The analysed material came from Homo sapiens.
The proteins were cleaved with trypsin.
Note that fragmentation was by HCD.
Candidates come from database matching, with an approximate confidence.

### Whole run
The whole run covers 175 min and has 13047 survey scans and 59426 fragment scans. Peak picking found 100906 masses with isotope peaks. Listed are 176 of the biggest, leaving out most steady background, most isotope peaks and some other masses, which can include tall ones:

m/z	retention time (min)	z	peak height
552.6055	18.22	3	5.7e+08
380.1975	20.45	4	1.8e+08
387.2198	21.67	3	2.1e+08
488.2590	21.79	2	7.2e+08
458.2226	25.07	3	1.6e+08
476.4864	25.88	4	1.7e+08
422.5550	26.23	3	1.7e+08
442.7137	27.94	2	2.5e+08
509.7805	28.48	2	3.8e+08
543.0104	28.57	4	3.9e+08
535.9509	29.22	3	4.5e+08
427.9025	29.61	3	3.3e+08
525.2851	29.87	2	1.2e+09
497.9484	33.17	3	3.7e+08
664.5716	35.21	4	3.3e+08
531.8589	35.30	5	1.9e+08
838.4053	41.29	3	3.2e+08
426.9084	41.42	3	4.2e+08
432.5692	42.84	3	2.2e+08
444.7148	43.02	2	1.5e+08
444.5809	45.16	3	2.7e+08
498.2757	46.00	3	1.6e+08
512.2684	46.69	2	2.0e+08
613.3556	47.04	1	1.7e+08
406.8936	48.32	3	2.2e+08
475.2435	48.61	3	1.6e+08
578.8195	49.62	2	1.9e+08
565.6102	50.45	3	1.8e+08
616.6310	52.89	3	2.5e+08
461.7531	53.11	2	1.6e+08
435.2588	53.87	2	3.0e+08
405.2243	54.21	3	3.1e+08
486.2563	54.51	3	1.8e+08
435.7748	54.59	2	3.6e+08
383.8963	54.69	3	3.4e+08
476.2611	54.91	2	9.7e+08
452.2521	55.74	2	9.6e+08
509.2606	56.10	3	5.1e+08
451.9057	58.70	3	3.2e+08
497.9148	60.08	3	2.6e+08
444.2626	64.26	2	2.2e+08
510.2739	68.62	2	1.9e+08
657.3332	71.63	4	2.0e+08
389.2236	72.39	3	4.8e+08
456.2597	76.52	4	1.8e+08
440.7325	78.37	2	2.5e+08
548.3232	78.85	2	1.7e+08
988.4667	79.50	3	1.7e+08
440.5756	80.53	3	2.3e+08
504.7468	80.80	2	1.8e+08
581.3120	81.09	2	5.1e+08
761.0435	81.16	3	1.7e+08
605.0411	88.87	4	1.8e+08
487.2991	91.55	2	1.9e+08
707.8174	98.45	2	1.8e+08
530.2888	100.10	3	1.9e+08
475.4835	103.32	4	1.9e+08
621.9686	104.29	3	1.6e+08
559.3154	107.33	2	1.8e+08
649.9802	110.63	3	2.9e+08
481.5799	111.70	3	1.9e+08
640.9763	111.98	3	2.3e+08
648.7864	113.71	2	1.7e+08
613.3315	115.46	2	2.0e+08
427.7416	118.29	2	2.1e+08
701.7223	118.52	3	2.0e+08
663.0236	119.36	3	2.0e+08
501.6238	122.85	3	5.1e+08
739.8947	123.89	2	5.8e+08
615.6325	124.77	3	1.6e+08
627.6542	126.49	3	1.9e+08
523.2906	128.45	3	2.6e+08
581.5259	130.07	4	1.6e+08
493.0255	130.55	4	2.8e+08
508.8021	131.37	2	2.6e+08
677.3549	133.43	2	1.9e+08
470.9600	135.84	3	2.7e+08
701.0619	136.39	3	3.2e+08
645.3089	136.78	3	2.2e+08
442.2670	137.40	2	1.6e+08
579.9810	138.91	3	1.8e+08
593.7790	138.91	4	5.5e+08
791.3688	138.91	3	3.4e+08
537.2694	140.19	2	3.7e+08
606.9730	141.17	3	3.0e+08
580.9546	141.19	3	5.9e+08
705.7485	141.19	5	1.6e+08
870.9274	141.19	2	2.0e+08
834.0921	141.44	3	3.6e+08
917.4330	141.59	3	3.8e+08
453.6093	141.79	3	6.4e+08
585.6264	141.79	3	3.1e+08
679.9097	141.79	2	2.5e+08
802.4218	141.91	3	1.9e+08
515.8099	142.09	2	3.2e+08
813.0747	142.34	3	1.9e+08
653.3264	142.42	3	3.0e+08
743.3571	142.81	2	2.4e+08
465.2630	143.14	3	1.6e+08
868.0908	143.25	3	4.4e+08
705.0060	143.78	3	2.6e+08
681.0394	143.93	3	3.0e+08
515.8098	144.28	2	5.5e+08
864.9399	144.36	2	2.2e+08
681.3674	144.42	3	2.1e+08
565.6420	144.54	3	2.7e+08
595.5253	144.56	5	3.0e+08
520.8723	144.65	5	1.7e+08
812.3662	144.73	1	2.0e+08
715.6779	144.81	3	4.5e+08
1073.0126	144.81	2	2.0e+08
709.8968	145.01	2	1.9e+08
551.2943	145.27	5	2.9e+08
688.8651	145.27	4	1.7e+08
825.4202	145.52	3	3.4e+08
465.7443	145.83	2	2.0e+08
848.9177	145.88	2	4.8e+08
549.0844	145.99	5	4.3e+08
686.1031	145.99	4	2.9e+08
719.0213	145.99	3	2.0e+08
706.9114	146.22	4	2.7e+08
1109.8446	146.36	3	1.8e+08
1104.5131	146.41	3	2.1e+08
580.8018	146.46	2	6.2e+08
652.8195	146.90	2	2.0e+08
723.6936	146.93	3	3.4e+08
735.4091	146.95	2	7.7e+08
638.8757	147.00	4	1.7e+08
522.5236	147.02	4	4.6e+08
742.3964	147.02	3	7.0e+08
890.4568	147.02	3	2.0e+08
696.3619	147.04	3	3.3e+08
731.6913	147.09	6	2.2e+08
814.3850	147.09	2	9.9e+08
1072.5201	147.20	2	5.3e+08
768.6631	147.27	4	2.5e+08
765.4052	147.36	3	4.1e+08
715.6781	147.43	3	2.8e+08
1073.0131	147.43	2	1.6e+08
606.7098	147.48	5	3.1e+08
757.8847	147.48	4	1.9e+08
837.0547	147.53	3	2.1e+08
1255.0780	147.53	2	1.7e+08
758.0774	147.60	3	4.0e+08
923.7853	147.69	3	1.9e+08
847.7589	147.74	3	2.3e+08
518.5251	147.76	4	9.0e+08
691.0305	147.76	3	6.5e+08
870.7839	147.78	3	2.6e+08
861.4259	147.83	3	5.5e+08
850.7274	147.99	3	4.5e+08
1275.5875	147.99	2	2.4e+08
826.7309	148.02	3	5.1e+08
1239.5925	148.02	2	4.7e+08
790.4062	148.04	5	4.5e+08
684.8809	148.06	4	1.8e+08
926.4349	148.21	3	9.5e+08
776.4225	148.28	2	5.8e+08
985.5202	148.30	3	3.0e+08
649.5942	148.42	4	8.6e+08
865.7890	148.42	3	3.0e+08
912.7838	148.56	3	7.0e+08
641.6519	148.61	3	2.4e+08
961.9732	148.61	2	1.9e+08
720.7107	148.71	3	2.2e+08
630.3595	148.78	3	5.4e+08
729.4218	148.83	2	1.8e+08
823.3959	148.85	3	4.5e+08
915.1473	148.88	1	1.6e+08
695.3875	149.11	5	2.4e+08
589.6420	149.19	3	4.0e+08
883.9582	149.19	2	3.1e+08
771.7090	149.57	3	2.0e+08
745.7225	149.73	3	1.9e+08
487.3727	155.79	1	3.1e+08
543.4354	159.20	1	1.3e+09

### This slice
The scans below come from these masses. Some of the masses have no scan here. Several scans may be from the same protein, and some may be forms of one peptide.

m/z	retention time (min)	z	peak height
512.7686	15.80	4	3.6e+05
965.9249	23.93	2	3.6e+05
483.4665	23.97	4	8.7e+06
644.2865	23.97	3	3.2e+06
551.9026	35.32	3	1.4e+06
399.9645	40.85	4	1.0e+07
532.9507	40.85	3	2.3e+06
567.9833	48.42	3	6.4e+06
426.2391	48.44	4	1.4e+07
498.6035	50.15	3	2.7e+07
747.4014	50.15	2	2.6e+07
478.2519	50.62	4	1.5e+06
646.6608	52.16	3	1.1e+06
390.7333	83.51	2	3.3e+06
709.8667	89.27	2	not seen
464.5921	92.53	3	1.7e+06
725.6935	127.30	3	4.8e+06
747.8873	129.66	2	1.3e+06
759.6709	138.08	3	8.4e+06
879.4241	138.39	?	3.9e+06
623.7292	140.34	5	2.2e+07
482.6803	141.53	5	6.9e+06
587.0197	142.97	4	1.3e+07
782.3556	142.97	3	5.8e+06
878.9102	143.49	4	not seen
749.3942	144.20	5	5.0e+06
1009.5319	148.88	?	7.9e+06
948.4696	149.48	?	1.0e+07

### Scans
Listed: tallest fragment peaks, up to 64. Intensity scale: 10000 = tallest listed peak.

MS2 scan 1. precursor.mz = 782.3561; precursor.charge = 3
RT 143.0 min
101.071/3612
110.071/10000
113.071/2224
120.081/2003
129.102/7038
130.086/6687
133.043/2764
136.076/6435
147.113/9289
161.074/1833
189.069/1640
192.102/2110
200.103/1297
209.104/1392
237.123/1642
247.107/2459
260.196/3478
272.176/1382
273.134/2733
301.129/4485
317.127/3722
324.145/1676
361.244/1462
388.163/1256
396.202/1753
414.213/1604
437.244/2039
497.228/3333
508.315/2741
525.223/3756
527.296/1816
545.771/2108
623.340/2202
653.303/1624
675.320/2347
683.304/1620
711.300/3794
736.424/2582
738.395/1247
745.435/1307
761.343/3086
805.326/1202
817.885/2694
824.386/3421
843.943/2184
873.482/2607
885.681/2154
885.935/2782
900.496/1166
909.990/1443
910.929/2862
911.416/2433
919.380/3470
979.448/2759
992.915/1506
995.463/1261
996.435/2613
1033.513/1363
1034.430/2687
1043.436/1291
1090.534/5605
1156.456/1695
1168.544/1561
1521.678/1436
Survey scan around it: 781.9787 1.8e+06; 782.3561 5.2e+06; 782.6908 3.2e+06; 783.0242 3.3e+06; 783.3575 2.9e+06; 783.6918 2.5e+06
Best candidate: GMQAHWIGDC(cam)VGC(cam)HLDFTLK
Estimated confidence: 0.99
Protein: Leucine--tRNA ligase, mitochondrial (LARS2, Q15031)
Fragment matches: 101.07 -> imm. Q, 110.07 -> imm. H, 120.08 -> imm. F, 129.10 -> y1-H2O, 130.09 -> y1-NH3, 133.04 -> imm. C(cam), 147.11 -> y1, 161.07 -> a2, 189.07 -> b2, 200.10 -> int. QA, 209.10 -> int. AH, 260.20 -> y2, 317.13 -> b3, 324.15 -> int. HW, 361.24 -> y3, 388.16 -> b4, 437.24 -> y7^2, 497.23 -> a5, 508.32 -> y4, 525.22 -> b5, 545.77 -> y9^2, 623.34 -> y5, 675.32 -> y11^2, 683.30 -> a6, 711.30 -> b6, 736.42 -> y6, 761.34 -> y13^2, 805.33 -> b14^2, 817.89 -> y14^2, 824.39 -> b7, 873.48 -> y7, 910.93 -> y15^2, 919.38 -> b16^2, 979.45 -> y16^2, 992.92 -> b17^2, 996.44 -> b9, 1033.51 -> y8, 1034.43 -> b18-H2O^2, 1043.44 -> b18^2, 1090.53 -> y9, 1156.46 -> b10, 1521.68 -> y13

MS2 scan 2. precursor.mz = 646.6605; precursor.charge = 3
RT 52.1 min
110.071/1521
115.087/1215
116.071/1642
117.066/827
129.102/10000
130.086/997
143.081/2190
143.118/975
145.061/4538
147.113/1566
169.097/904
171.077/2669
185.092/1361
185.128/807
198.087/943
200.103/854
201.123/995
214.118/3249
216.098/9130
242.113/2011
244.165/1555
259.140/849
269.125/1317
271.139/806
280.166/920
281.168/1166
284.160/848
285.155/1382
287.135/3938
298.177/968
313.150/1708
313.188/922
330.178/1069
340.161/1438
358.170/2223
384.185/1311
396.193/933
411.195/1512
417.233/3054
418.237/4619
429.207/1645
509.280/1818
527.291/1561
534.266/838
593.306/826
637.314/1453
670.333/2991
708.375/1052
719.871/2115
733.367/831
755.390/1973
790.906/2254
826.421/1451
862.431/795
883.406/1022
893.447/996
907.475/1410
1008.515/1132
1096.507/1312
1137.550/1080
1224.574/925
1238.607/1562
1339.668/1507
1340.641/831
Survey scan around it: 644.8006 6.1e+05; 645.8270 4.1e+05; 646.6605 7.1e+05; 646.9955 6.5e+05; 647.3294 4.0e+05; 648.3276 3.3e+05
Best candidate: SGAAAAAVTTETAQHAQGAKP
Estimated confidence: 0.99
Protein: Ferrochelatase, mitochondrial (FECH, P22830)
Fragment matches: 110.07 -> imm. H, 115.09 -> int. AA-CO, 116.07 -> y1, 117.07 -> a2, 143.08 -> int. AA, 145.06 -> b2, 198.09 -> b3-H2O, 200.10 -> int. AQ, 201.12 -> int. VT, 214.12 -> int. AAA, 216.10 -> b3, 244.17 -> y2, 259.14 -> a4, 269.13 -> b4-H2O, 271.14 -> int. GAAA, 285.16 -> int. AAAA, 287.14 -> b4, 298.18 -> y3-NH3, 313.19 -> int. AAAV, 330.18 -> a5, 340.16 -> b5-H2O, 358.17 -> b5, 411.20 -> b6-H2O, 429.21 -> b6, 670.33 -> y13^2, 708.38 -> y7, 719.87 -> y14^2, 755.39 -> y15^2, 790.91 -> y16^2, 826.42 -> y17^2, 907.48 -> y9, 1008.52 -> y10, 1137.55 -> y11, 1238.61 -> y12, 1339.67 -> y13

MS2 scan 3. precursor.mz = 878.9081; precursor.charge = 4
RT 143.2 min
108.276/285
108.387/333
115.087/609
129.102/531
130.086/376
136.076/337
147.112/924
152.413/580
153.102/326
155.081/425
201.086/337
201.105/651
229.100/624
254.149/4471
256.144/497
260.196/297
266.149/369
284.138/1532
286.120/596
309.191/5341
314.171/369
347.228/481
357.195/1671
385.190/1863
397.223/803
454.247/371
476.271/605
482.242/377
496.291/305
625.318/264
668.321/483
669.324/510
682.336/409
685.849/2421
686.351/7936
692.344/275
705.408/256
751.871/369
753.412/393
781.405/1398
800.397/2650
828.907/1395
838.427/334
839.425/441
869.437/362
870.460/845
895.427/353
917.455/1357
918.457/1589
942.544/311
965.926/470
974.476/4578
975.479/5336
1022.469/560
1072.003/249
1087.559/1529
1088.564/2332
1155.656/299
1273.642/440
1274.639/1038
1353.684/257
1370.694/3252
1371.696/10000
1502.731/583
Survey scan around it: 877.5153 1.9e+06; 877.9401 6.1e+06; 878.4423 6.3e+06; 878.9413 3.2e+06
Best candidate: EALVN(deam)WDPVDQTVLANEQVDEHGC(cam)SWRSGAK as its M+1 isotope
Estimated confidence: 0.45
Other possibilities: EALVNWDPVDQ(deam)TVLANEQVDEHGC(cam)SWRSGAK as its M+1 isotope (confidence 0.10)
Protein: Leucine--tRNA ligase, mitochondrial (LARS2, Q15031), if the peptide is right
Fragment matches (best match): 129.10 -> y1-H2O, 130.09 -> y1-NH3, 147.11 -> y1, 201.09 -> b2, 314.17 -> b3, 965.93 -> y17^2, 1022.47 -> y18^2, 1072.00 -> y19^2

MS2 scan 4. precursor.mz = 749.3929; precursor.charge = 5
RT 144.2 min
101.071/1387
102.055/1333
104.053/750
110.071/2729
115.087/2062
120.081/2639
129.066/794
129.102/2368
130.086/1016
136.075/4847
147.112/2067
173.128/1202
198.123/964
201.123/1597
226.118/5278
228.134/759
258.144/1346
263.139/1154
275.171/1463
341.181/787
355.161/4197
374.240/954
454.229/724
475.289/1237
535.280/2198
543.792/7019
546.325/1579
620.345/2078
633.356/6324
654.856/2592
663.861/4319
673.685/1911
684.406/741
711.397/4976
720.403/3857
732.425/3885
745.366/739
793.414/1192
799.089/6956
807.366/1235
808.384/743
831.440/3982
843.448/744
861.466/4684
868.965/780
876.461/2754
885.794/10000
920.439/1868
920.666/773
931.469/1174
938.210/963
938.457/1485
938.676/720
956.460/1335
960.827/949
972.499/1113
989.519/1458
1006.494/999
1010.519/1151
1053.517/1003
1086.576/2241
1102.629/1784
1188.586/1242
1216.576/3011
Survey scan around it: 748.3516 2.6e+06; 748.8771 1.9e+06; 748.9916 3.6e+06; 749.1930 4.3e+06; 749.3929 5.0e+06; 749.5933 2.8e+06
Best candidate: RSEVVILFSAHSLPMSVVNRGDPYPQEVSATVQK as its M+2 isotope
Estimated confidence: 0.85
Other possibilities: RSEVVILFSAHSLPMSVVN(deam)RGDPYPQEVSATVQK as its M+1 isotope (confidence 0.15)
The 1 Da shift has two readings: isotope or deamidation.
Protein: Ferrochelatase, mitochondrial (FECH, P22830)
Fragment matches (best match): 101.07 -> imm. Q, 102.06 -> imm. E, 104.05 -> imm. M, 110.07 -> imm. H, 120.08 -> imm. F, 129.10 -> y1-H2O, 130.09 -> y1-NH3, 136.08 -> imm. Y, 147.11 -> y1, 173.13 -> int. SL-CO, 198.12 -> int. PQ-CO, 201.12 -> int. SL, 226.12 -> int. PQ, 228.13 -> int. VQ, 258.14 -> y2-NH3, 275.17 -> y2, 355.16 -> int. PQE, 374.24 -> y3, 454.23 -> int. PQEV, 475.29 -> y4, 535.28 -> y10-NH3^2, 543.79 -> y10^2, 546.33 -> y5, 620.35 -> b11^2, 633.36 -> y6, 654.86 -> b12-H2O^2, 663.86 -> b12^2, 684.41 -> b6, 711.40 -> b13-H2O^2, 720.40 -> b13^2, 732.43 -> y7, 799.09 -> b22^3, 831.44 -> b23^3, 861.47 -> y8, 868.97 -> b16-H2O^2, 885.79 -> b24^3, 960.83 -> b26^3, 972.50 -> y9-NH3, 989.52 -> y9, 1086.58 -> y10, 1102.63 -> b10

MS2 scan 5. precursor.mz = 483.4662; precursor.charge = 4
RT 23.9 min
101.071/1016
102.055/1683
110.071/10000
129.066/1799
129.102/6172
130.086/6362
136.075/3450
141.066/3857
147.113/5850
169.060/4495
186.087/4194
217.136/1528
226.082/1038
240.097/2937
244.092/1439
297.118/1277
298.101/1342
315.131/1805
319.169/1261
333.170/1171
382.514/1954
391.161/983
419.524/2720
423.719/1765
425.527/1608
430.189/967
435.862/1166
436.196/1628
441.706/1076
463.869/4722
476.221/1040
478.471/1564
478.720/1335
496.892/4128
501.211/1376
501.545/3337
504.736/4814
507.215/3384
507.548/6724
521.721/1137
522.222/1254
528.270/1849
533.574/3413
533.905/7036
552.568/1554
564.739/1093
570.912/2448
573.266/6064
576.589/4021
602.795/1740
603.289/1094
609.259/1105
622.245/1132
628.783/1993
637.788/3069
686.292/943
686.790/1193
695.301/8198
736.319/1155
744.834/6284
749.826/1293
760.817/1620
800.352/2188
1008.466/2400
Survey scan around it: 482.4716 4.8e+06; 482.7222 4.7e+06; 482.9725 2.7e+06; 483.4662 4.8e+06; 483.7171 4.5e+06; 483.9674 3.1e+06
Best candidate: ANEQVDEHGC(cam)SWRSGAK
Estimated confidence: 0.99
Protein: Leucine--tRNA ligase, mitochondrial (LARS2, Q15031)
Fragment matches: 101.07 -> imm. Q, 102.06 -> imm. E, 110.07 -> imm. H, 129.07 -> int. GA, 129.10 -> y1-H2O, 130.09 -> y1-NH3, 147.11 -> y1, 169.06 -> b2-NH3, 186.09 -> b2, 226.08 -> int. NE-H2O, 244.09 -> int. NE, 297.12 -> b3-H2O, 298.10 -> b3-NH3, 315.13 -> b3, 382.51 -> y10^3, 425.53 -> y11^3, 463.87 -> y12^3, 476.22 -> y8^2, 496.89 -> y13^3, 504.74 -> y9^2, 573.27 -> y10^2, 628.78 -> y11-H2O^2, 637.79 -> y11^2, 686.29 -> y12-H2O^2, 686.79 -> y12-NH3^2, 695.30 -> y12^2, 736.32 -> y13-NH3^2, 744.83 -> y13^2, 800.35 -> y14-NH3^2, 1008.47 -> y9

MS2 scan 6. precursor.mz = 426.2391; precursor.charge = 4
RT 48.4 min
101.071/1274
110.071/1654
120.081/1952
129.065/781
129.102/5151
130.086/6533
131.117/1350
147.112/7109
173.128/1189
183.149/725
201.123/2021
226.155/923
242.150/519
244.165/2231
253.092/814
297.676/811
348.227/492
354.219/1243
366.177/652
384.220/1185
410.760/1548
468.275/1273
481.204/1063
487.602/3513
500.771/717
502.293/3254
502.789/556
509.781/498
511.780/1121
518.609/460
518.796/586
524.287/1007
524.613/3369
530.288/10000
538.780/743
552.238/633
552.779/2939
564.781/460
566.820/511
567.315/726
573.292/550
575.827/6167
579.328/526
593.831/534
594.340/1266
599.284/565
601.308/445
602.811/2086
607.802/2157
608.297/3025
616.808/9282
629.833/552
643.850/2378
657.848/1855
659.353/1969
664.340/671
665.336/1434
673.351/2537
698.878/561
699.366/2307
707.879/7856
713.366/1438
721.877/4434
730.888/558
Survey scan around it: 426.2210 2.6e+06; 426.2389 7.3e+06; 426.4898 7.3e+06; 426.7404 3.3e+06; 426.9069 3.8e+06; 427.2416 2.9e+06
Best candidate: IQEQYRRIGGGSPIK
Estimated confidence: 0.90
Protein: Ferrochelatase, mitochondrial (FECH, P22830)
Fragment matches: 101.07 -> imm. Q, 129.10 -> y1-H2O, 130.09 -> y1-NH3, 147.11 -> y1, 242.15 -> b2, 487.60 -> y13^3, 530.29 -> y14^3, 593.83 -> y11-NH3^2, 629.83 -> b11^2, 664.34 -> b12-H2O^2, 673.35 -> b12^2, 713.37 -> b13-NH3^2, 721.88 -> b13^2

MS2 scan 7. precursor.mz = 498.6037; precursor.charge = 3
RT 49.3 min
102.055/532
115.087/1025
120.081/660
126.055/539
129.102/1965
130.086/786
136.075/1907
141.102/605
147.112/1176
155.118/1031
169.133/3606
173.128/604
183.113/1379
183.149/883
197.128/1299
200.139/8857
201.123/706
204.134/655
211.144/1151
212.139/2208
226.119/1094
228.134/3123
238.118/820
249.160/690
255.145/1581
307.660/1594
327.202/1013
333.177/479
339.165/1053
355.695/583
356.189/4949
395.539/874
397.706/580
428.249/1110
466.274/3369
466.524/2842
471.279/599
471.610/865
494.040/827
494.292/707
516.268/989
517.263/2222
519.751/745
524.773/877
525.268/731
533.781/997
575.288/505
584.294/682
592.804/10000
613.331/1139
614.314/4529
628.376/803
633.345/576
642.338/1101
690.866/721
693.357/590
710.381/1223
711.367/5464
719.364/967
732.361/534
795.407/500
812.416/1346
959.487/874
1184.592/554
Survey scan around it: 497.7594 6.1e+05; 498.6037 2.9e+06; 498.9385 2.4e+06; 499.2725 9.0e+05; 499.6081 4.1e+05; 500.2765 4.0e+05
Best candidate: IPVPQQVARDQDK
Estimated confidence: 0.90
Protein: Leucine--tRNA ligase, mitochondrial (LARS2, Q15031)
Fragment matches: 129.10 -> y1-H2O, 130.09 -> y1-NH3, 147.11 -> y1, 183.15 -> a2, 211.14 -> b2, 395.54 -> y10^3, 584.29 -> y10-NH3^2, 592.80 -> y10^2, 642.34 -> y11^2, 690.87 -> y12^2, 732.36 -> y6, 959.49 -> y8, 1184.59 -> y10

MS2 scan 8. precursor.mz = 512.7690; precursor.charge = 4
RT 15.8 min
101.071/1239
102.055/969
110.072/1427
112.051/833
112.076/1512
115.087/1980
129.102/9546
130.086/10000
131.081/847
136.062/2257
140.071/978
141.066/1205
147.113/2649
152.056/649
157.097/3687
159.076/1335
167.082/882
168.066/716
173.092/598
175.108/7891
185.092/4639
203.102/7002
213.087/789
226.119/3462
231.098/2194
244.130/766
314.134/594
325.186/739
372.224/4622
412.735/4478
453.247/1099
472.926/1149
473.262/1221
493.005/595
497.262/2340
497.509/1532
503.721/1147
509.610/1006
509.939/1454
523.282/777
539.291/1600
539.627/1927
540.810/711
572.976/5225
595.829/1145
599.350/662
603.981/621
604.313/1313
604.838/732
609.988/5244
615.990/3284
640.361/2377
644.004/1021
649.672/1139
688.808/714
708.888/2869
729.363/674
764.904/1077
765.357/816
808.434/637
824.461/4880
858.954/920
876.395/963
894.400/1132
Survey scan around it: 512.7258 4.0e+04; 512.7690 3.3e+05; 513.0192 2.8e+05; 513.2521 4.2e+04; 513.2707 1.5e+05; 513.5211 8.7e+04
Best candidate: TTETAQHAQGAKPQVQPQK
Estimated confidence: 0.99
Protein: Ferrochelatase, mitochondrial (FECH, P22830)
Fragment matches: 101.07 -> imm. Q, 102.06 -> imm. E, 110.07 -> imm. H, 129.10 -> y1-H2O, 130.09 -> y1-NH3, 147.11 -> y1, 173.09 -> int. TA, 175.11 -> a2, 185.09 -> b2-H2O, 203.10 -> b2, 213.09 -> int. TE-H2O, 226.12 -> int. PQ, 231.10 -> int. TE, 314.13 -> b3-H2O, 325.19 -> int. PQV, 372.22 -> y3, 412.74 -> y7^2, 453.25 -> int. PQVQ, 472.93 -> y13^3, 473.26 -> y13^3 M+1, 539.29 -> y15^3, 539.63 -> y15^3 M+1, 540.81 -> y10^2, 572.98 -> y16^3, 599.35 -> y5, 604.84 -> y11^2, 615.99 -> y17^3, 640.36 -> y12^2, 649.67 -> y18^3, 708.89 -> y13^2, 808.43 -> y15^2, 824.46 -> y7, 858.95 -> y16^2

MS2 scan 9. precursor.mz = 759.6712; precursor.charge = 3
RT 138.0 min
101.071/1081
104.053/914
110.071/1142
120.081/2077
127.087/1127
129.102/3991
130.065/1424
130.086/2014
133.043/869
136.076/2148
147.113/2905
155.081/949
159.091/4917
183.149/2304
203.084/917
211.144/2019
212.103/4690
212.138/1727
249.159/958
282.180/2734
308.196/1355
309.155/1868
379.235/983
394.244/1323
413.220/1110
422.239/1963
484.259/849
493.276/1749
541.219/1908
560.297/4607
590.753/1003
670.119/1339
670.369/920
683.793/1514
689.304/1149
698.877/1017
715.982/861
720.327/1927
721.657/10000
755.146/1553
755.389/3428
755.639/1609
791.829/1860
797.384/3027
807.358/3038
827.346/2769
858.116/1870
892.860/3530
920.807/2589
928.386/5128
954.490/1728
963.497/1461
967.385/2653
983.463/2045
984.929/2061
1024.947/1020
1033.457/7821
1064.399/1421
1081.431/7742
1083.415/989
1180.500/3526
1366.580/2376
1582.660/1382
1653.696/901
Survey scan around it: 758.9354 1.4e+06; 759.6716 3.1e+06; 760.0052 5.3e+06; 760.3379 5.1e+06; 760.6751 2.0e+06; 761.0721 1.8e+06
Best candidate: GGPPLAMASEWVNC(cam)SC(cam)PRC(cam)K
Estimated confidence: 0.99
Protein: Leucine--tRNA ligase, mitochondrial (LARS2, Q15031)
Fragment matches: 104.05 -> imm. M, 127.09 -> int. GP-CO, 129.10 -> y1-H2O, 130.09 -> y1-NH3, 133.04 -> imm. C(cam), 147.11 -> y1, 155.08 -> int. GP, 159.09 -> imm. W, 183.15 -> int. PL-CO, 203.08 -> int. AM, 211.14 -> int. PL, 212.10 -> b3, 282.18 -> int. PLA, 308.20 -> int. PPL, 309.16 -> b4, 379.24 -> int. PPLA, 394.24 -> a5, 413.22 -> int. PLAM, 422.24 -> b5, 484.26 -> int. PLAMA, 493.28 -> b6, 541.22 -> y8^2, 560.30 -> y4, 590.75 -> y9^2, 683.79 -> y10^2, 689.30 -> y17^3, 720.33 -> y5, 721.66 -> y18^3, 791.83 -> y12^2, 807.36 -> y6, 827.35 -> y13^2, 928.39 -> y15^2, 967.39 -> y7, 984.93 -> y16^2, 1024.95 -> y17-NH3^2, 1033.46 -> y17^2, 1064.40 -> y8-NH3, 1081.43 -> y8, 1180.50 -> y9, 1366.58 -> y10, 1582.66 -> y12, 1653.70 -> y13

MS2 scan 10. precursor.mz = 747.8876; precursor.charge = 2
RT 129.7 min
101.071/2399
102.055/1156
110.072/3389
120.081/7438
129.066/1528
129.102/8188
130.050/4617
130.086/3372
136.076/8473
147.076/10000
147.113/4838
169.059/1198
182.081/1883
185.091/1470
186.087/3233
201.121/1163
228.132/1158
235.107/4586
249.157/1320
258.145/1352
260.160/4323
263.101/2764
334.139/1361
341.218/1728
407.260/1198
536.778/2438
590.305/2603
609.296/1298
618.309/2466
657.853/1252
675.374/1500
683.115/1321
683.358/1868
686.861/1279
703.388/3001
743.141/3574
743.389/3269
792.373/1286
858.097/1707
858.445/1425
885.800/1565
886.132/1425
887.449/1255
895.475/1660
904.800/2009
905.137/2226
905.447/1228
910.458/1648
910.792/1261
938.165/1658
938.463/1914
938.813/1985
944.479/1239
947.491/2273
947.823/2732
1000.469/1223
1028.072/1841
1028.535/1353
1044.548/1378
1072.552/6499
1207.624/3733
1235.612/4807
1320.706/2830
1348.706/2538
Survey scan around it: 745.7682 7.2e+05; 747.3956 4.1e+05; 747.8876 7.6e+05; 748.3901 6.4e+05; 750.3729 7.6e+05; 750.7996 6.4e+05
Best candidate: GQTFRLPSGQYLQ
Estimated confidence: 0.99
Protein: Leucine--tRNA ligase, mitochondrial (LARS2, Q15031)
Fragment matches: 101.07 -> imm. Q, 120.08 -> imm. F, 129.07 -> y1-H2O, 130.05 -> y1-NH3, 136.08 -> imm. Y, 147.08 -> y1, 169.06 -> b2-NH3, 185.09 -> int. PS, 186.09 -> b2, 260.16 -> y2, 536.78 -> b10^2, 590.31 -> b5, 609.30 -> b11-H2O^2, 618.31 -> b11^2, 703.39 -> b6, 887.45 -> y8-H2O, 944.48 -> b9, 1044.55 -> y9-NH3, 1072.55 -> b10, 1207.62 -> a11, 1235.61 -> b11, 1320.71 -> a12, 1348.71 -> b12

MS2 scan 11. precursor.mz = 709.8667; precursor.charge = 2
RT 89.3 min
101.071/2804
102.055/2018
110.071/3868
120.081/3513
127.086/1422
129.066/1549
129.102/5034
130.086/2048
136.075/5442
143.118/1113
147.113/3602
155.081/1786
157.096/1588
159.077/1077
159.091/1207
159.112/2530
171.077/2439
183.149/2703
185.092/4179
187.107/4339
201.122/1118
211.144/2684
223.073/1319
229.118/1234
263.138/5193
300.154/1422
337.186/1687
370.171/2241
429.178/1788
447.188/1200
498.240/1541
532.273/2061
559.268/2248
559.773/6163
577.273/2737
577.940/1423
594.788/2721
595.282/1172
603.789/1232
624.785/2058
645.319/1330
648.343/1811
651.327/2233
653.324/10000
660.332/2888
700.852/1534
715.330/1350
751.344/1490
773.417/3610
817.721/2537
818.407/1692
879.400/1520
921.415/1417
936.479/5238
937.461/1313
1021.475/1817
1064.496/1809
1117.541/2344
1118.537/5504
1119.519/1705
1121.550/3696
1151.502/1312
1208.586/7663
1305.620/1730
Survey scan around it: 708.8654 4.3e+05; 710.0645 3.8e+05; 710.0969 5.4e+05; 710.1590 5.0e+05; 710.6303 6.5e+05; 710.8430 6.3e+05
Best candidate: LPSGQYLQREEV
Estimated confidence: 0.99
Protein: Leucine--tRNA ligase, mitochondrial (LARS2, Q15031)
Fragment matches: 101.07 -> imm. Q, 102.06 -> imm. E, 136.08 -> imm. Y, 183.15 -> a2, 211.14 -> b2, 229.12 -> y2-H2O, 337.19 -> b4-H2O, 370.17 -> int. PSGQ, 532.27 -> y4, 651.33 -> b11^2, 653.32 -> y11^2, 660.33 -> y5, 700.85 -> precursor-H2O^2, 773.42 -> y6, 936.48 -> y7, 1121.55 -> y9, 1208.59 -> y10, 1305.62 -> y11

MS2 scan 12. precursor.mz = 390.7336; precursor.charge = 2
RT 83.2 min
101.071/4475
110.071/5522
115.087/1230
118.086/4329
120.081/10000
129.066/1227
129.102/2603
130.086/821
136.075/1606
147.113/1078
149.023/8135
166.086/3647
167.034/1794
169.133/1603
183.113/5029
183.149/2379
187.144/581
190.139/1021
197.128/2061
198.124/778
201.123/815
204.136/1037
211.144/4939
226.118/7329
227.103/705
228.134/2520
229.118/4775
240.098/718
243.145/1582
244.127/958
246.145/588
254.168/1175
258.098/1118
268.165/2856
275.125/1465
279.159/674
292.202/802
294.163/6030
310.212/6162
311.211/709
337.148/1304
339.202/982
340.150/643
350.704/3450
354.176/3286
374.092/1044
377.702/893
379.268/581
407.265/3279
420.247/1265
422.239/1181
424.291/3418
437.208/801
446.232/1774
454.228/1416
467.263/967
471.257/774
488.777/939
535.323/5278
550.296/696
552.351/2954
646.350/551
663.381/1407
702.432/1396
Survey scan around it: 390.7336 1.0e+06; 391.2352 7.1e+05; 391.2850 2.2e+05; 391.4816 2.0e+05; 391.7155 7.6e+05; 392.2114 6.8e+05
Relative to scan 7, the neutral mass is about 713.34 Da lighter. Recurring here: that scan's b2. Shifted by that mass: scan 7's y8 to 246.15 (y2 here), y10 to 471.26 (y4 here).
Best candidate: IPVPQQV
Estimated confidence: 0.90
Protein: Leucine--tRNA ligase, mitochondrial (LARS2, Q15031)
Fragment matches: 101.07 -> imm. Q, 118.09 -> y1, 183.15 -> a2, 211.14 -> b2, 228.13 -> y2-H2O, 229.12 -> y2-NH3, 246.15 -> y2, 292.20 -> b3-H2O, 310.21 -> b3, 354.18 -> int. PQQ, 379.27 -> a4, 407.27 -> b4, 422.24 -> int. PVPQ, 454.23 -> y4-NH3, 471.26 -> y4, 535.32 -> b5, 550.30 -> int. PVPQQ, 646.35 -> b6-NH3, 663.38 -> b6

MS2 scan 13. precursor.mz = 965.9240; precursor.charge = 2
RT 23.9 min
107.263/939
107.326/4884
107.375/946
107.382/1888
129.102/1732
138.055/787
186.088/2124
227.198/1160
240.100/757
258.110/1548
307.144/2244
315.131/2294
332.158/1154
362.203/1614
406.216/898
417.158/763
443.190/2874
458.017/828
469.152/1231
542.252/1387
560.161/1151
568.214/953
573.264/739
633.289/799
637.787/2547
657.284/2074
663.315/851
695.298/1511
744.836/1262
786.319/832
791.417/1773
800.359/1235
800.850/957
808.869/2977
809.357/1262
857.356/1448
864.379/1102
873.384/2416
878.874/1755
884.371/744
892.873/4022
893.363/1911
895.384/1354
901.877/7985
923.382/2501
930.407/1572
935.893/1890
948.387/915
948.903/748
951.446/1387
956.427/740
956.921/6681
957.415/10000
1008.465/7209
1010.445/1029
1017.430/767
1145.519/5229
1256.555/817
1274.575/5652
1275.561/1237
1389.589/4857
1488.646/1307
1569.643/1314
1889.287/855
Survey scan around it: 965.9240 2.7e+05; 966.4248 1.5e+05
Same neutral mass as scan 5, in a different charge state and at about the same time. Recurring here: scan 5's b2, b3, y9, y10^2, y11^2, y12^2 and y13^2.
Best candidate: ANEQVDEHGC(cam)SWRSGAK
Estimated confidence: 0.99
Protein: Leucine--tRNA ligase, mitochondrial (LARS2, Q15031)
Fragment matches: 129.10 -> y1-H2O, 186.09 -> b2, 258.11 -> int. EQ, 315.13 -> b3, 362.20 -> y4, 443.19 -> b4, 542.25 -> b5, 573.26 -> y10^2, 637.79 -> y11^2, 657.28 -> b6, 695.30 -> y12^2, 744.84 -> y13^2, 786.32 -> b7, 791.42 -> y7, 800.36 -> y14-NH3^2, 808.87 -> y14^2, 857.36 -> b15^2, 864.38 -> y15-H2O^2, 873.38 -> y15^2, 884.37 -> b16-NH3^2, 892.87 -> b16^2, 895.38 -> a8, 923.38 -> b8, 930.41 -> y16^2, 951.45 -> y8, 956.92 -> precursor-H2O^2, 957.42 -> precursor-NH3^2, 1008.47 -> y9, 1145.52 -> y10, 1256.56 -> y11-H2O, 1274.58 -> y11, 1389.59 -> y12, 1488.65 -> y13, 1569.64 -> b13

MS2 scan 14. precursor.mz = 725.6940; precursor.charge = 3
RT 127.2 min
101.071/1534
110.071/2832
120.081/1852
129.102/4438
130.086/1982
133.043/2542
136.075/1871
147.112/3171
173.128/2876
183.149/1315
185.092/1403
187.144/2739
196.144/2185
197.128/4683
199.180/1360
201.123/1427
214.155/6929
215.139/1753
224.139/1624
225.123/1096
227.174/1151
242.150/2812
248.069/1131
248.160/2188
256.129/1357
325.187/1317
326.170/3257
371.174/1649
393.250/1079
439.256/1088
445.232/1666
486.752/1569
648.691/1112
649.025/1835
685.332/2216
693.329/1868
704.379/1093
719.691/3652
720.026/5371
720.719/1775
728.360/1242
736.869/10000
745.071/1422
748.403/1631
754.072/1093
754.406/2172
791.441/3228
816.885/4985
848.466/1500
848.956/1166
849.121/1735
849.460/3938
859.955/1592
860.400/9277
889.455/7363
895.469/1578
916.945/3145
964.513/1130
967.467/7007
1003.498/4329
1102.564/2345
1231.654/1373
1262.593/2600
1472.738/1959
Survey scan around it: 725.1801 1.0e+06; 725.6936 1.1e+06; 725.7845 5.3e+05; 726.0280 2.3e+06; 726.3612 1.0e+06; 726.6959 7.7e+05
Best candidate: QLTLSC(cam)PLC(cam)VNPVC(cam)RETK
Estimated confidence: 0.99
Protein: Ferrochelatase, mitochondrial (FECH, P22830)
Fragment matches: 101.07 -> a1, 129.10 -> y1-H2O, 130.09 -> y1-NH3, 133.04 -> imm. C(cam), 147.11 -> y1, 173.13 -> int. LS-CO, 187.14 -> int. LT-CO, 197.13 -> int. PV, 201.12 -> int. LS, 214.16 -> a2, 215.14 -> int. LT, 224.14 -> b2-H2O, 225.12 -> b2-NH3, 242.15 -> b2, 248.07 -> int. SC(cam), 248.16 -> y2, 325.19 -> b3-H2O, 326.17 -> b3-NH3, 371.17 -> int. C(cam)PL, 439.26 -> b4-NH3, 445.23 -> y7^2, 685.33 -> b6-H2O, 693.33 -> y5, 719.69 -> precursor-H2O^3, 720.03 -> precursor-H2O^3 M+1, 728.36 -> y12-NH3^2, 736.87 -> y12^2, 816.89 -> y13^2, 860.40 -> y14^2, 889.46 -> y7, 895.47 -> b8-H2O, 916.95 -> y15^2, 967.47 -> y16^2, 1003.50 -> y8, 1102.56 -> y9, 1262.59 -> y10, 1472.74 -> y12

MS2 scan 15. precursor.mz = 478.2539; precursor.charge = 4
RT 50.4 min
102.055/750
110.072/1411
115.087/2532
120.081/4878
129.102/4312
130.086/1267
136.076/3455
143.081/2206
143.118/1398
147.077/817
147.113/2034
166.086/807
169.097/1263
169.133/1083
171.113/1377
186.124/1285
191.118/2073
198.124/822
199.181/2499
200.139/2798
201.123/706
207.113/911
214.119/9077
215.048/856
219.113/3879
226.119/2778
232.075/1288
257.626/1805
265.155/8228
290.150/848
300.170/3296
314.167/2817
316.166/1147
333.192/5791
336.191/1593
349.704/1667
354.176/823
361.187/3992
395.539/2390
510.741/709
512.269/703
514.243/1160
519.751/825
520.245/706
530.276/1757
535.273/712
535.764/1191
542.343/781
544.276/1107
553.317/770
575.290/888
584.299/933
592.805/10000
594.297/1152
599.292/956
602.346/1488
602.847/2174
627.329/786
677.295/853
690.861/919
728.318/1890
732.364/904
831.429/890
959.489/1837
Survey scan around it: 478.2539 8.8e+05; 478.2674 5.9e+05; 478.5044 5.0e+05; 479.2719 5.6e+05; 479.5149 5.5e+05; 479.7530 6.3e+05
Compared with scan 7, this peptide measures about 416.20 Da heavier. Shared peaks include that scan's y1, y6, y8, y10^2, y10^3 and y12^2. Moved by the same mass: scan 7's b2 to 627.33 (b6 here).
Best candidate: AC(cam)GKIPVPQQVARDQDK
Estimated confidence: 0.99
Protein: Leucine--tRNA ligase, mitochondrial (LARS2, Q15031)
Fragment matches: 129.10 -> y1-H2O, 130.09 -> y1-NH3, 147.11 -> y1, 232.08 -> b2, 314.17 -> b6^2, 354.18 -> int. PQQ, 395.54 -> y10^3, 512.27 -> b5-H2O, 530.28 -> b5, 535.27 -> y9-H2O^2, 535.76 -> y9-NH3^2, 544.28 -> y9^2, 592.81 -> y10^2, 627.33 -> b6, 690.86 -> y12^2, 732.36 -> y6, 831.43 -> y7, 959.49 -> y8

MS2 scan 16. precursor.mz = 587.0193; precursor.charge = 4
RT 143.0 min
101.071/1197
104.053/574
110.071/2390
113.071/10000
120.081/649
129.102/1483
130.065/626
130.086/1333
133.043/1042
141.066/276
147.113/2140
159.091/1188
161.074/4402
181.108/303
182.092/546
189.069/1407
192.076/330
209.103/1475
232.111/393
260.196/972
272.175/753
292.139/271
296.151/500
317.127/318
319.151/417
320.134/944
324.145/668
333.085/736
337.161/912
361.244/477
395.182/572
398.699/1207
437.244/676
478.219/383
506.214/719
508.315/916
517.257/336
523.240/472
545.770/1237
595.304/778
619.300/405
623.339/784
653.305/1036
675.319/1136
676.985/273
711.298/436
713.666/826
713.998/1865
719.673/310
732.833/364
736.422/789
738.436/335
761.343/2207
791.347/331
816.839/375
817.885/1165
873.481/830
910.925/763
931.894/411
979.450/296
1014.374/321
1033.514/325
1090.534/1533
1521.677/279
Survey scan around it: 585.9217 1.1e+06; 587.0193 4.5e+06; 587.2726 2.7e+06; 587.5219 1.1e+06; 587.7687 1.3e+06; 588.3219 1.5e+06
The same neutral mass as scan 1, in a different charge state and at about the same time. Shared peaks include scan 1's y9, y9^2, y11^2, y13, y13^2, y14^2, y15^2 and y16^2.
Best candidate: GMQAHWIGDC(cam)VGC(cam)HLDFTLK
Estimated confidence: 0.99
Protein: Leucine--tRNA ligase, mitochondrial (LARS2, Q15031)
Fragment matches: 101.07 -> imm. Q, 104.05 -> imm. M, 110.07 -> imm. H, 120.08 -> imm. F, 129.10 -> y1-H2O, 130.09 -> y1-NH3, 133.04 -> imm. C(cam), 147.11 -> y1, 159.09 -> imm. W, 161.07 -> a2, 181.11 -> int. AH-CO, 189.07 -> b2, 209.10 -> int. AH, 260.20 -> y2, 296.15 -> int. HW-CO, 317.13 -> b3, 324.15 -> int. HW, 333.09 -> int. GDC(cam), 337.16 -> int. QAH, 361.24 -> y3, 395.18 -> int. AHW, 437.24 -> y7^2, 508.32 -> y4, 517.26 -> y8^2, 523.24 -> int. QAHW, 545.77 -> y9^2, 595.30 -> y10^2, 623.34 -> y5, 653.31 -> y16^3, 675.32 -> y11^2, 676.99 -> y17^3, 711.30 -> b6, 719.67 -> y18^3, 732.83 -> y12^2, 736.42 -> y6, 761.34 -> y13^2, 817.89 -> y14^2, 873.48 -> y7, 910.93 -> y15^2, 979.45 -> y16^2, 1033.51 -> y8, 1090.53 -> y9, 1521.68 -> y13

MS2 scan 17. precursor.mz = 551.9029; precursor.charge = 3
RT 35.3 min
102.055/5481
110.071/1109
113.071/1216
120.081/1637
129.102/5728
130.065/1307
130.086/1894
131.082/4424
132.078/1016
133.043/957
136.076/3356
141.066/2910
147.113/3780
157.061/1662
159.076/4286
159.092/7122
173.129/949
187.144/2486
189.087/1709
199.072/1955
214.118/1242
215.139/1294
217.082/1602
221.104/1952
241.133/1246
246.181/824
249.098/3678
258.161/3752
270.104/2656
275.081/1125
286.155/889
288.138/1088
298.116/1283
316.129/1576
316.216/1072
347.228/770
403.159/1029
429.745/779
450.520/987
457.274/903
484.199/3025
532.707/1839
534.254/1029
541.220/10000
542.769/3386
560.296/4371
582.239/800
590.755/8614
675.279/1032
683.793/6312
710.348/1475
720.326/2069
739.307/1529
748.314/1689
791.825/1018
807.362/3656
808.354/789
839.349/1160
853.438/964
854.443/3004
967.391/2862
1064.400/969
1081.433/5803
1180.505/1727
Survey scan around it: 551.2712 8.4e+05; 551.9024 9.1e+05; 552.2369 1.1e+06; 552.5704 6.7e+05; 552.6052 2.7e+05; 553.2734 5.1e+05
Compared with scan 9, the neutral mass is about 623.30 Da lighter. The peaks in common include scan 9's y6, y7, y8, y8^2, y9, y9^2, y10^2 and y12^2.
Best candidate: ASEWVNC(cam)SC(cam)PRC(cam)K
Estimated confidence: 0.99
Protein: Leucine--tRNA ligase, mitochondrial (LARS2, Q15031)
Fragment matches: 102.06 -> imm. E, 129.10 -> y1-H2O, 130.09 -> y1-NH3, 131.08 -> a2, 133.04 -> imm. C(cam), 141.07 -> b2-H2O, 147.11 -> y1, 159.08 -> b2, 159.09 -> imm. W, 189.09 -> int. SE-CO, 199.07 -> int. SE-H2O, 214.12 -> int. VN, 217.08 -> int. SE, 258.16 -> int. WV-CO, 275.08 -> int. NC(cam), 286.16 -> int. WV, 298.12 -> int. EW-H2O, 316.13 -> int. EW, 403.16 -> int. SEW, 484.20 -> y7^2, 532.71 -> y8-NH3^2, 541.22 -> y8^2, 560.30 -> y4, 582.24 -> y9-NH3^2, 590.76 -> y9^2, 675.28 -> y10-NH3^2, 683.79 -> y10^2, 720.33 -> y5, 739.31 -> y11-H2O^2, 748.31 -> y11^2, 791.83 -> y12^2, 807.36 -> y6, 967.39 -> y7, 1064.40 -> y8-NH3, 1081.43 -> y8, 1180.51 -> y9

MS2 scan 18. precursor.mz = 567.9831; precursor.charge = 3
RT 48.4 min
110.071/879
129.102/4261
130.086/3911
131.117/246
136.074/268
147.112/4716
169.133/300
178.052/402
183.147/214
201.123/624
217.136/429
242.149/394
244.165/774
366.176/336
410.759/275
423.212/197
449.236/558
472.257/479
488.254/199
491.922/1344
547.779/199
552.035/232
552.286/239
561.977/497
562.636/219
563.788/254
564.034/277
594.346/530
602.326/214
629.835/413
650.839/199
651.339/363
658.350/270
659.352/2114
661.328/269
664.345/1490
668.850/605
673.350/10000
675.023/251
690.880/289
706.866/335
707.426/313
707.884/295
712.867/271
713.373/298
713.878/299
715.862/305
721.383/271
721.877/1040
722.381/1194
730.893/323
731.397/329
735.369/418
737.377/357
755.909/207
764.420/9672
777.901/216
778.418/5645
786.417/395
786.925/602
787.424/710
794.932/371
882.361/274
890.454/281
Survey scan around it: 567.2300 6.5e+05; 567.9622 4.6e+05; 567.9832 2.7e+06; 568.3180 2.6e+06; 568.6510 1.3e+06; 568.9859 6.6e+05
The same neutral mass as scan 6, at another charge and at about the same time. Shared peaks include that scan's b2, b11^2, b12^2, b13^2 and y1.
Best candidate: IQEQYRRIGGGSPIK
Estimated confidence: 0.90
Protein: Ferrochelatase, mitochondrial (FECH, P22830)
Fragment matches: 129.10 -> y1-H2O, 130.09 -> y1-NH3, 136.07 -> imm. Y, 147.11 -> y1, 242.15 -> b2, 561.98 -> precursor-H2O^3, 629.84 -> b11^2, 664.35 -> b12-H2O^2, 673.35 -> b12^2, 712.87 -> b13-H2O^2, 713.37 -> b13-H2O^2 M+1, 713.88 -> b13-H2O^2 M+2, 721.88 -> b13^2, 722.38 -> y13-NH3^2, 730.89 -> y13^2, 731.40 -> y13^2 M+1, 778.42 -> b14^2, 786.42 -> y14-NH3^2, 786.93 -> y14-NH3^2 M+1, 787.42 -> y14-NH3^2 M+2, 794.93 -> y14^2

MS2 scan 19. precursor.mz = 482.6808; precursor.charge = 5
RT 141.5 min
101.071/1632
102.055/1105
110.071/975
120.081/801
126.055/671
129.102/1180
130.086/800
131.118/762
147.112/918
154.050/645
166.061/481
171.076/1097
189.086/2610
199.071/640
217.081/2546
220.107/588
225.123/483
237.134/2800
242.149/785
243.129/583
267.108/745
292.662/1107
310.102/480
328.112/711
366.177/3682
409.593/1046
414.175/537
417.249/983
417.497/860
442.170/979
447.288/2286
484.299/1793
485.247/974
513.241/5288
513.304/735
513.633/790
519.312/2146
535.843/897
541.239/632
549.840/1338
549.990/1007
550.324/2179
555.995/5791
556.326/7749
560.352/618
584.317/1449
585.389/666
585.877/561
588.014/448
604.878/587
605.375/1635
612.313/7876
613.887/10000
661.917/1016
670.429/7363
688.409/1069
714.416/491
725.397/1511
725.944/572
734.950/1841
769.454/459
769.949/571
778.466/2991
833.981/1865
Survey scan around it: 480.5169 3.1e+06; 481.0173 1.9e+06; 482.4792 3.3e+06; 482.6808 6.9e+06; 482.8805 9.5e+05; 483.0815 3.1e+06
Best candidate: VHEFVLQSELGVRLLQGRSIK as its M+1 isotope
Estimated confidence: 0.99
Protein: Leucine--tRNA ligase, mitochondrial (LARS2, Q15031)
Fragment matches: 101.07 -> imm. Q, 102.06 -> imm. E, 110.07 -> imm. H, 120.08 -> imm. F, 129.10 -> y1-H2O, 130.09 -> y1-NH3, 147.11 -> y1, 189.09 -> int. SE-CO, 199.07 -> int. SE-H2O, 217.08 -> int. SE, 237.13 -> b2, 242.15 -> int. LQ, 267.11 -> int. HE, 366.18 -> b3, 409.59 -> y11^3, 414.18 -> int. HEF, 447.29 -> y12^3, 485.25 -> a4, 513.24 -> b4, 519.31 -> y14^3, 535.84 -> y9^2, 560.35 -> y5, 584.32 -> a5, 604.88 -> y11-H2O^2, 605.38 -> y11-NH3^2, 612.31 -> b5, 613.89 -> y11^2, 661.92 -> y12-NH3^2, 670.43 -> y12^2, 688.41 -> y6, 725.40 -> b6, 725.94 -> y13-H2O^2, 734.95 -> y13^2, 769.45 -> y14-H2O^2, 769.95 -> y14-NH3^2, 778.47 -> y14^2, 833.98 -> y15-NH3^2

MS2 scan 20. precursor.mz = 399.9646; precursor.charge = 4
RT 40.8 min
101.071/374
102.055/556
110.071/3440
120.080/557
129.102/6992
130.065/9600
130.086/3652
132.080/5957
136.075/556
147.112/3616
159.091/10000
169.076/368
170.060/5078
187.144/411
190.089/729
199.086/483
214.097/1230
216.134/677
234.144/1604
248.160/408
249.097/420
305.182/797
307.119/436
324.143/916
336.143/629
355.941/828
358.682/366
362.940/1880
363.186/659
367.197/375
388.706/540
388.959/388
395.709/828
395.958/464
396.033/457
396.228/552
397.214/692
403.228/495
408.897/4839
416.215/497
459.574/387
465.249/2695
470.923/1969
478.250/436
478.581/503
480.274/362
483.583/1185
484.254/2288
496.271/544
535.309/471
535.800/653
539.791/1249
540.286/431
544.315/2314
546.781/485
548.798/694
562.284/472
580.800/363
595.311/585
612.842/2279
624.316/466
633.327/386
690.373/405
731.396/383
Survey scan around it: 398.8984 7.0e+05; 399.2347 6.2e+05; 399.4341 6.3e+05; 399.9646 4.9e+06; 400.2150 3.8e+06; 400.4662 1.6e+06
Best candidate: WWHQRIKEQASK
Estimated confidence: 0.99
Protein: Leucine--tRNA ligase, mitochondrial (LARS2, Q15031)
Fragment matches: 101.07 -> imm. Q, 102.06 -> imm. E, 110.07 -> imm. H, 129.10 -> y1-H2O, 130.09 -> y1-NH3, 147.11 -> y1, 159.09 -> imm. W, 216.13 -> y2-H2O, 234.14 -> y2, 305.18 -> y3, 324.14 -> int. WH, 395.71 -> precursor-NH3^4, 395.96 -> precursor-NH3^4 M+1, 408.90 -> y10^3, 416.22 -> y4-NH3, 470.92 -> y11^3, 535.31 -> y9-H2O^2, 535.80 -> y9-NH3^2, 544.32 -> y9^2, 562.28 -> y5, 612.84 -> y10^2, 690.37 -> y6

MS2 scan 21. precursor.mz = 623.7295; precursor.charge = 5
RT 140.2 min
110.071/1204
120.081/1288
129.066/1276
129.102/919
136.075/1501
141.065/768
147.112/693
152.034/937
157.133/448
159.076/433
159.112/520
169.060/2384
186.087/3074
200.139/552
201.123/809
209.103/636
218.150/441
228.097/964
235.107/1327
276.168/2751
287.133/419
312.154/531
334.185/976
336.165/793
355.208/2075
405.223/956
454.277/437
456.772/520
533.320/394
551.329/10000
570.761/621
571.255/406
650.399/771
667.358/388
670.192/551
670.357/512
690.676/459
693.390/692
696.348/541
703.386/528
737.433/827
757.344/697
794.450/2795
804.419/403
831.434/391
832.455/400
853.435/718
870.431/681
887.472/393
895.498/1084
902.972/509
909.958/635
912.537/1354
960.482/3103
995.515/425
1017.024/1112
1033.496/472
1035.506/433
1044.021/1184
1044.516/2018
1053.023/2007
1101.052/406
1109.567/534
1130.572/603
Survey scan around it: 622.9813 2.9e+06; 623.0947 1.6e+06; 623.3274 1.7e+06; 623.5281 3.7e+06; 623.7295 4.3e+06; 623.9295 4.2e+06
Best candidate: GQTFRLPSGQYLQREEVDLTGSVPVHAK as its M+2 isotope
Estimated confidence: 0.99
Protein: Leucine--tRNA ligase, mitochondrial (LARS2, Q15031)
Fragment matches: 110.07 -> imm. H, 120.08 -> imm. F, 129.10 -> y1-H2O, 136.08 -> imm. Y, 141.07 -> int. TG-H2O, 147.11 -> y1, 159.08 -> int. TG, 169.06 -> b2-NH3, 186.09 -> b2, 200.14 -> y2-H2O, 201.12 -> y2-NH3, 209.10 -> int. HA, 218.15 -> y2, 276.17 -> y5^2, 287.13 -> b3, 334.19 -> int. PVH, 355.21 -> y3, 405.22 -> int. TFR, 454.28 -> y4, 551.33 -> y5, 650.40 -> y6, 667.36 -> y13-H2O^2, 703.39 -> b6, 737.43 -> y7, 794.45 -> y8, 887.47 -> b8, 895.50 -> y9, 995.52 -> b17^2, 1044.02 -> b18-H2O^2, 1044.52 -> b18-NH3^2, 1053.02 -> b18^2, 1101.05 -> b19-NH3^2, 1109.57 -> b19^2

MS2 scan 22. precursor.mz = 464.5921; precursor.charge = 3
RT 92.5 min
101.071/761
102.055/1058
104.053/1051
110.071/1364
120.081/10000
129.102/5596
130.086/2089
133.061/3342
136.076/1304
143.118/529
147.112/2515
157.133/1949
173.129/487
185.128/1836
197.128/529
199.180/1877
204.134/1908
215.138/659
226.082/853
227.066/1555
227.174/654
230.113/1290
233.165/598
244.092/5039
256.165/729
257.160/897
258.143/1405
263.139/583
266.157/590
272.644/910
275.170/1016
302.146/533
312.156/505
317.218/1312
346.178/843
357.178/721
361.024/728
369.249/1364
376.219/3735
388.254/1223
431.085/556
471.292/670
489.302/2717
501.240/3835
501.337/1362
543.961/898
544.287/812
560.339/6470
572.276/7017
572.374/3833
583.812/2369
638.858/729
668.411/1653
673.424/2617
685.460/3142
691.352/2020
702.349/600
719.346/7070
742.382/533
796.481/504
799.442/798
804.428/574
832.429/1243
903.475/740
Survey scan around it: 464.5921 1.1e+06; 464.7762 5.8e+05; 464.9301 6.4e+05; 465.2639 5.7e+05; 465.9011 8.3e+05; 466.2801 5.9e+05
Best candidate: TRQDAFLALTQK
Estimated confidence: 0.99
Protein: Leucine--tRNA ligase, mitochondrial (LARS2, Q15031)
Fragment matches: 101.07 -> imm. Q, 120.08 -> imm. F, 129.10 -> y1-H2O, 130.09 -> y1-NH3, 147.11 -> y1, 157.13 -> int. LA-CO, 185.13 -> int. LA, 197.13 -> int. LT-H2O, 215.14 -> int. LT, 230.11 -> int. TQ, 244.09 -> int. QD, 257.16 -> y2-H2O, 258.14 -> y2-NH3, 275.17 -> y2, 376.22 -> y3, 471.29 -> y4-H2O, 489.30 -> y4, 501.24 -> b4, 544.29 -> a5, 560.34 -> y5, 572.28 -> b5, 673.42 -> y6, 691.35 -> a6, 719.35 -> b6, 832.43 -> b7, 903.48 -> b8

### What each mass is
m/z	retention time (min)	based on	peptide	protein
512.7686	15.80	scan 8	TTETAQHAQGAKPQVQPQK	FECH
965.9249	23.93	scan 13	ANEQVDEHGC(cam)SWRSGAK	LARS2
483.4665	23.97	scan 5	ANEQVDEHGC(cam)SWRSGAK	LARS2
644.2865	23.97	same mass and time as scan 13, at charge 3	ANEQVDEHGC(cam)SWRSGAK	LARS2
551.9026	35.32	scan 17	ASEWVNC(cam)SC(cam)PRC(cam)K	LARS2
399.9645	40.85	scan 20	WWHQRIKEQASK	LARS2
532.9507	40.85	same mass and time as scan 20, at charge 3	WWHQRIKEQASK	LARS2
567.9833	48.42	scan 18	IQEQYRRIGGGSPIK	FECH
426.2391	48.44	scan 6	IQEQYRRIGGGSPIK	FECH
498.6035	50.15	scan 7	IPVPQQVARDQDK	LARS2
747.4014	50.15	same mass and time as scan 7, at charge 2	IPVPQQVARDQDK	LARS2
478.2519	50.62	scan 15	AC(cam)GKIPVPQQVARDQDK	LARS2
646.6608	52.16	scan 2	SGAAAAAVTTETAQHAQGAKP	FECH
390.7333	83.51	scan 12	IPVPQQV	LARS2
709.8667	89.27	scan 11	LPSGQYLQREEV	LARS2
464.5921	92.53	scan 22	TRQDAFLALTQK	LARS2
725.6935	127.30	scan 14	QLTLSC(cam)PLC(cam)VNPVC(cam)RETK	FECH
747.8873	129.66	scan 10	GQTFRLPSGQYLQ	LARS2
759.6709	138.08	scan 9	GGPPLAMASEWVNC(cam)SC(cam)PRC(cam)K	LARS2
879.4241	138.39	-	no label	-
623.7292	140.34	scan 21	GQTFRLPSGQYLQREEVDLTGSVPVHAK as its M+2 isotope	LARS2
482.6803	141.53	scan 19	VHEFVLQSELGVRLLQGRSIK as its M+1 isotope	LARS2
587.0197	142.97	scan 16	GMQAHWIGDC(cam)VGC(cam)HLDFTLK	LARS2
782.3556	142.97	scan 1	GMQAHWIGDC(cam)VGC(cam)HLDFTLK	LARS2
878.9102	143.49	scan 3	EALVN(deam)WDPVDQTVLANEQVDEHGC(cam)SWRSGAK as its M+1 isotope (only a guess)	LARS2, if the peptide is right
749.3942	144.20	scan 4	RSEVVILFSAHSLPMSVVNRGDPYPQEVSATVQK as its M+2 isotope	FECH
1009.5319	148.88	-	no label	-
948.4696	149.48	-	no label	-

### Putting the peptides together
- Scans 1, 5, 7, 9, 10, 11, 12, 13, 15, 16, 17, 19, 20, 21 and 22: 13 peptides of Leucine--tRNA ligase, mitochondrial (LARS2, Q15031). These scans cover residues 62-73, 216-232, 267-286, 418-429, 491-510, 601-628 and 849-886 of its 903 residues. Scan 3 may belong here too.
- Scans 2, 4, 6, 8, 14 and 18: 5 peptides of Ferrochelatase, mitochondrial (FECH, P22830). These scans cover residues 38-64, 119-133, 253-286 and 398-415 of its 423 residues.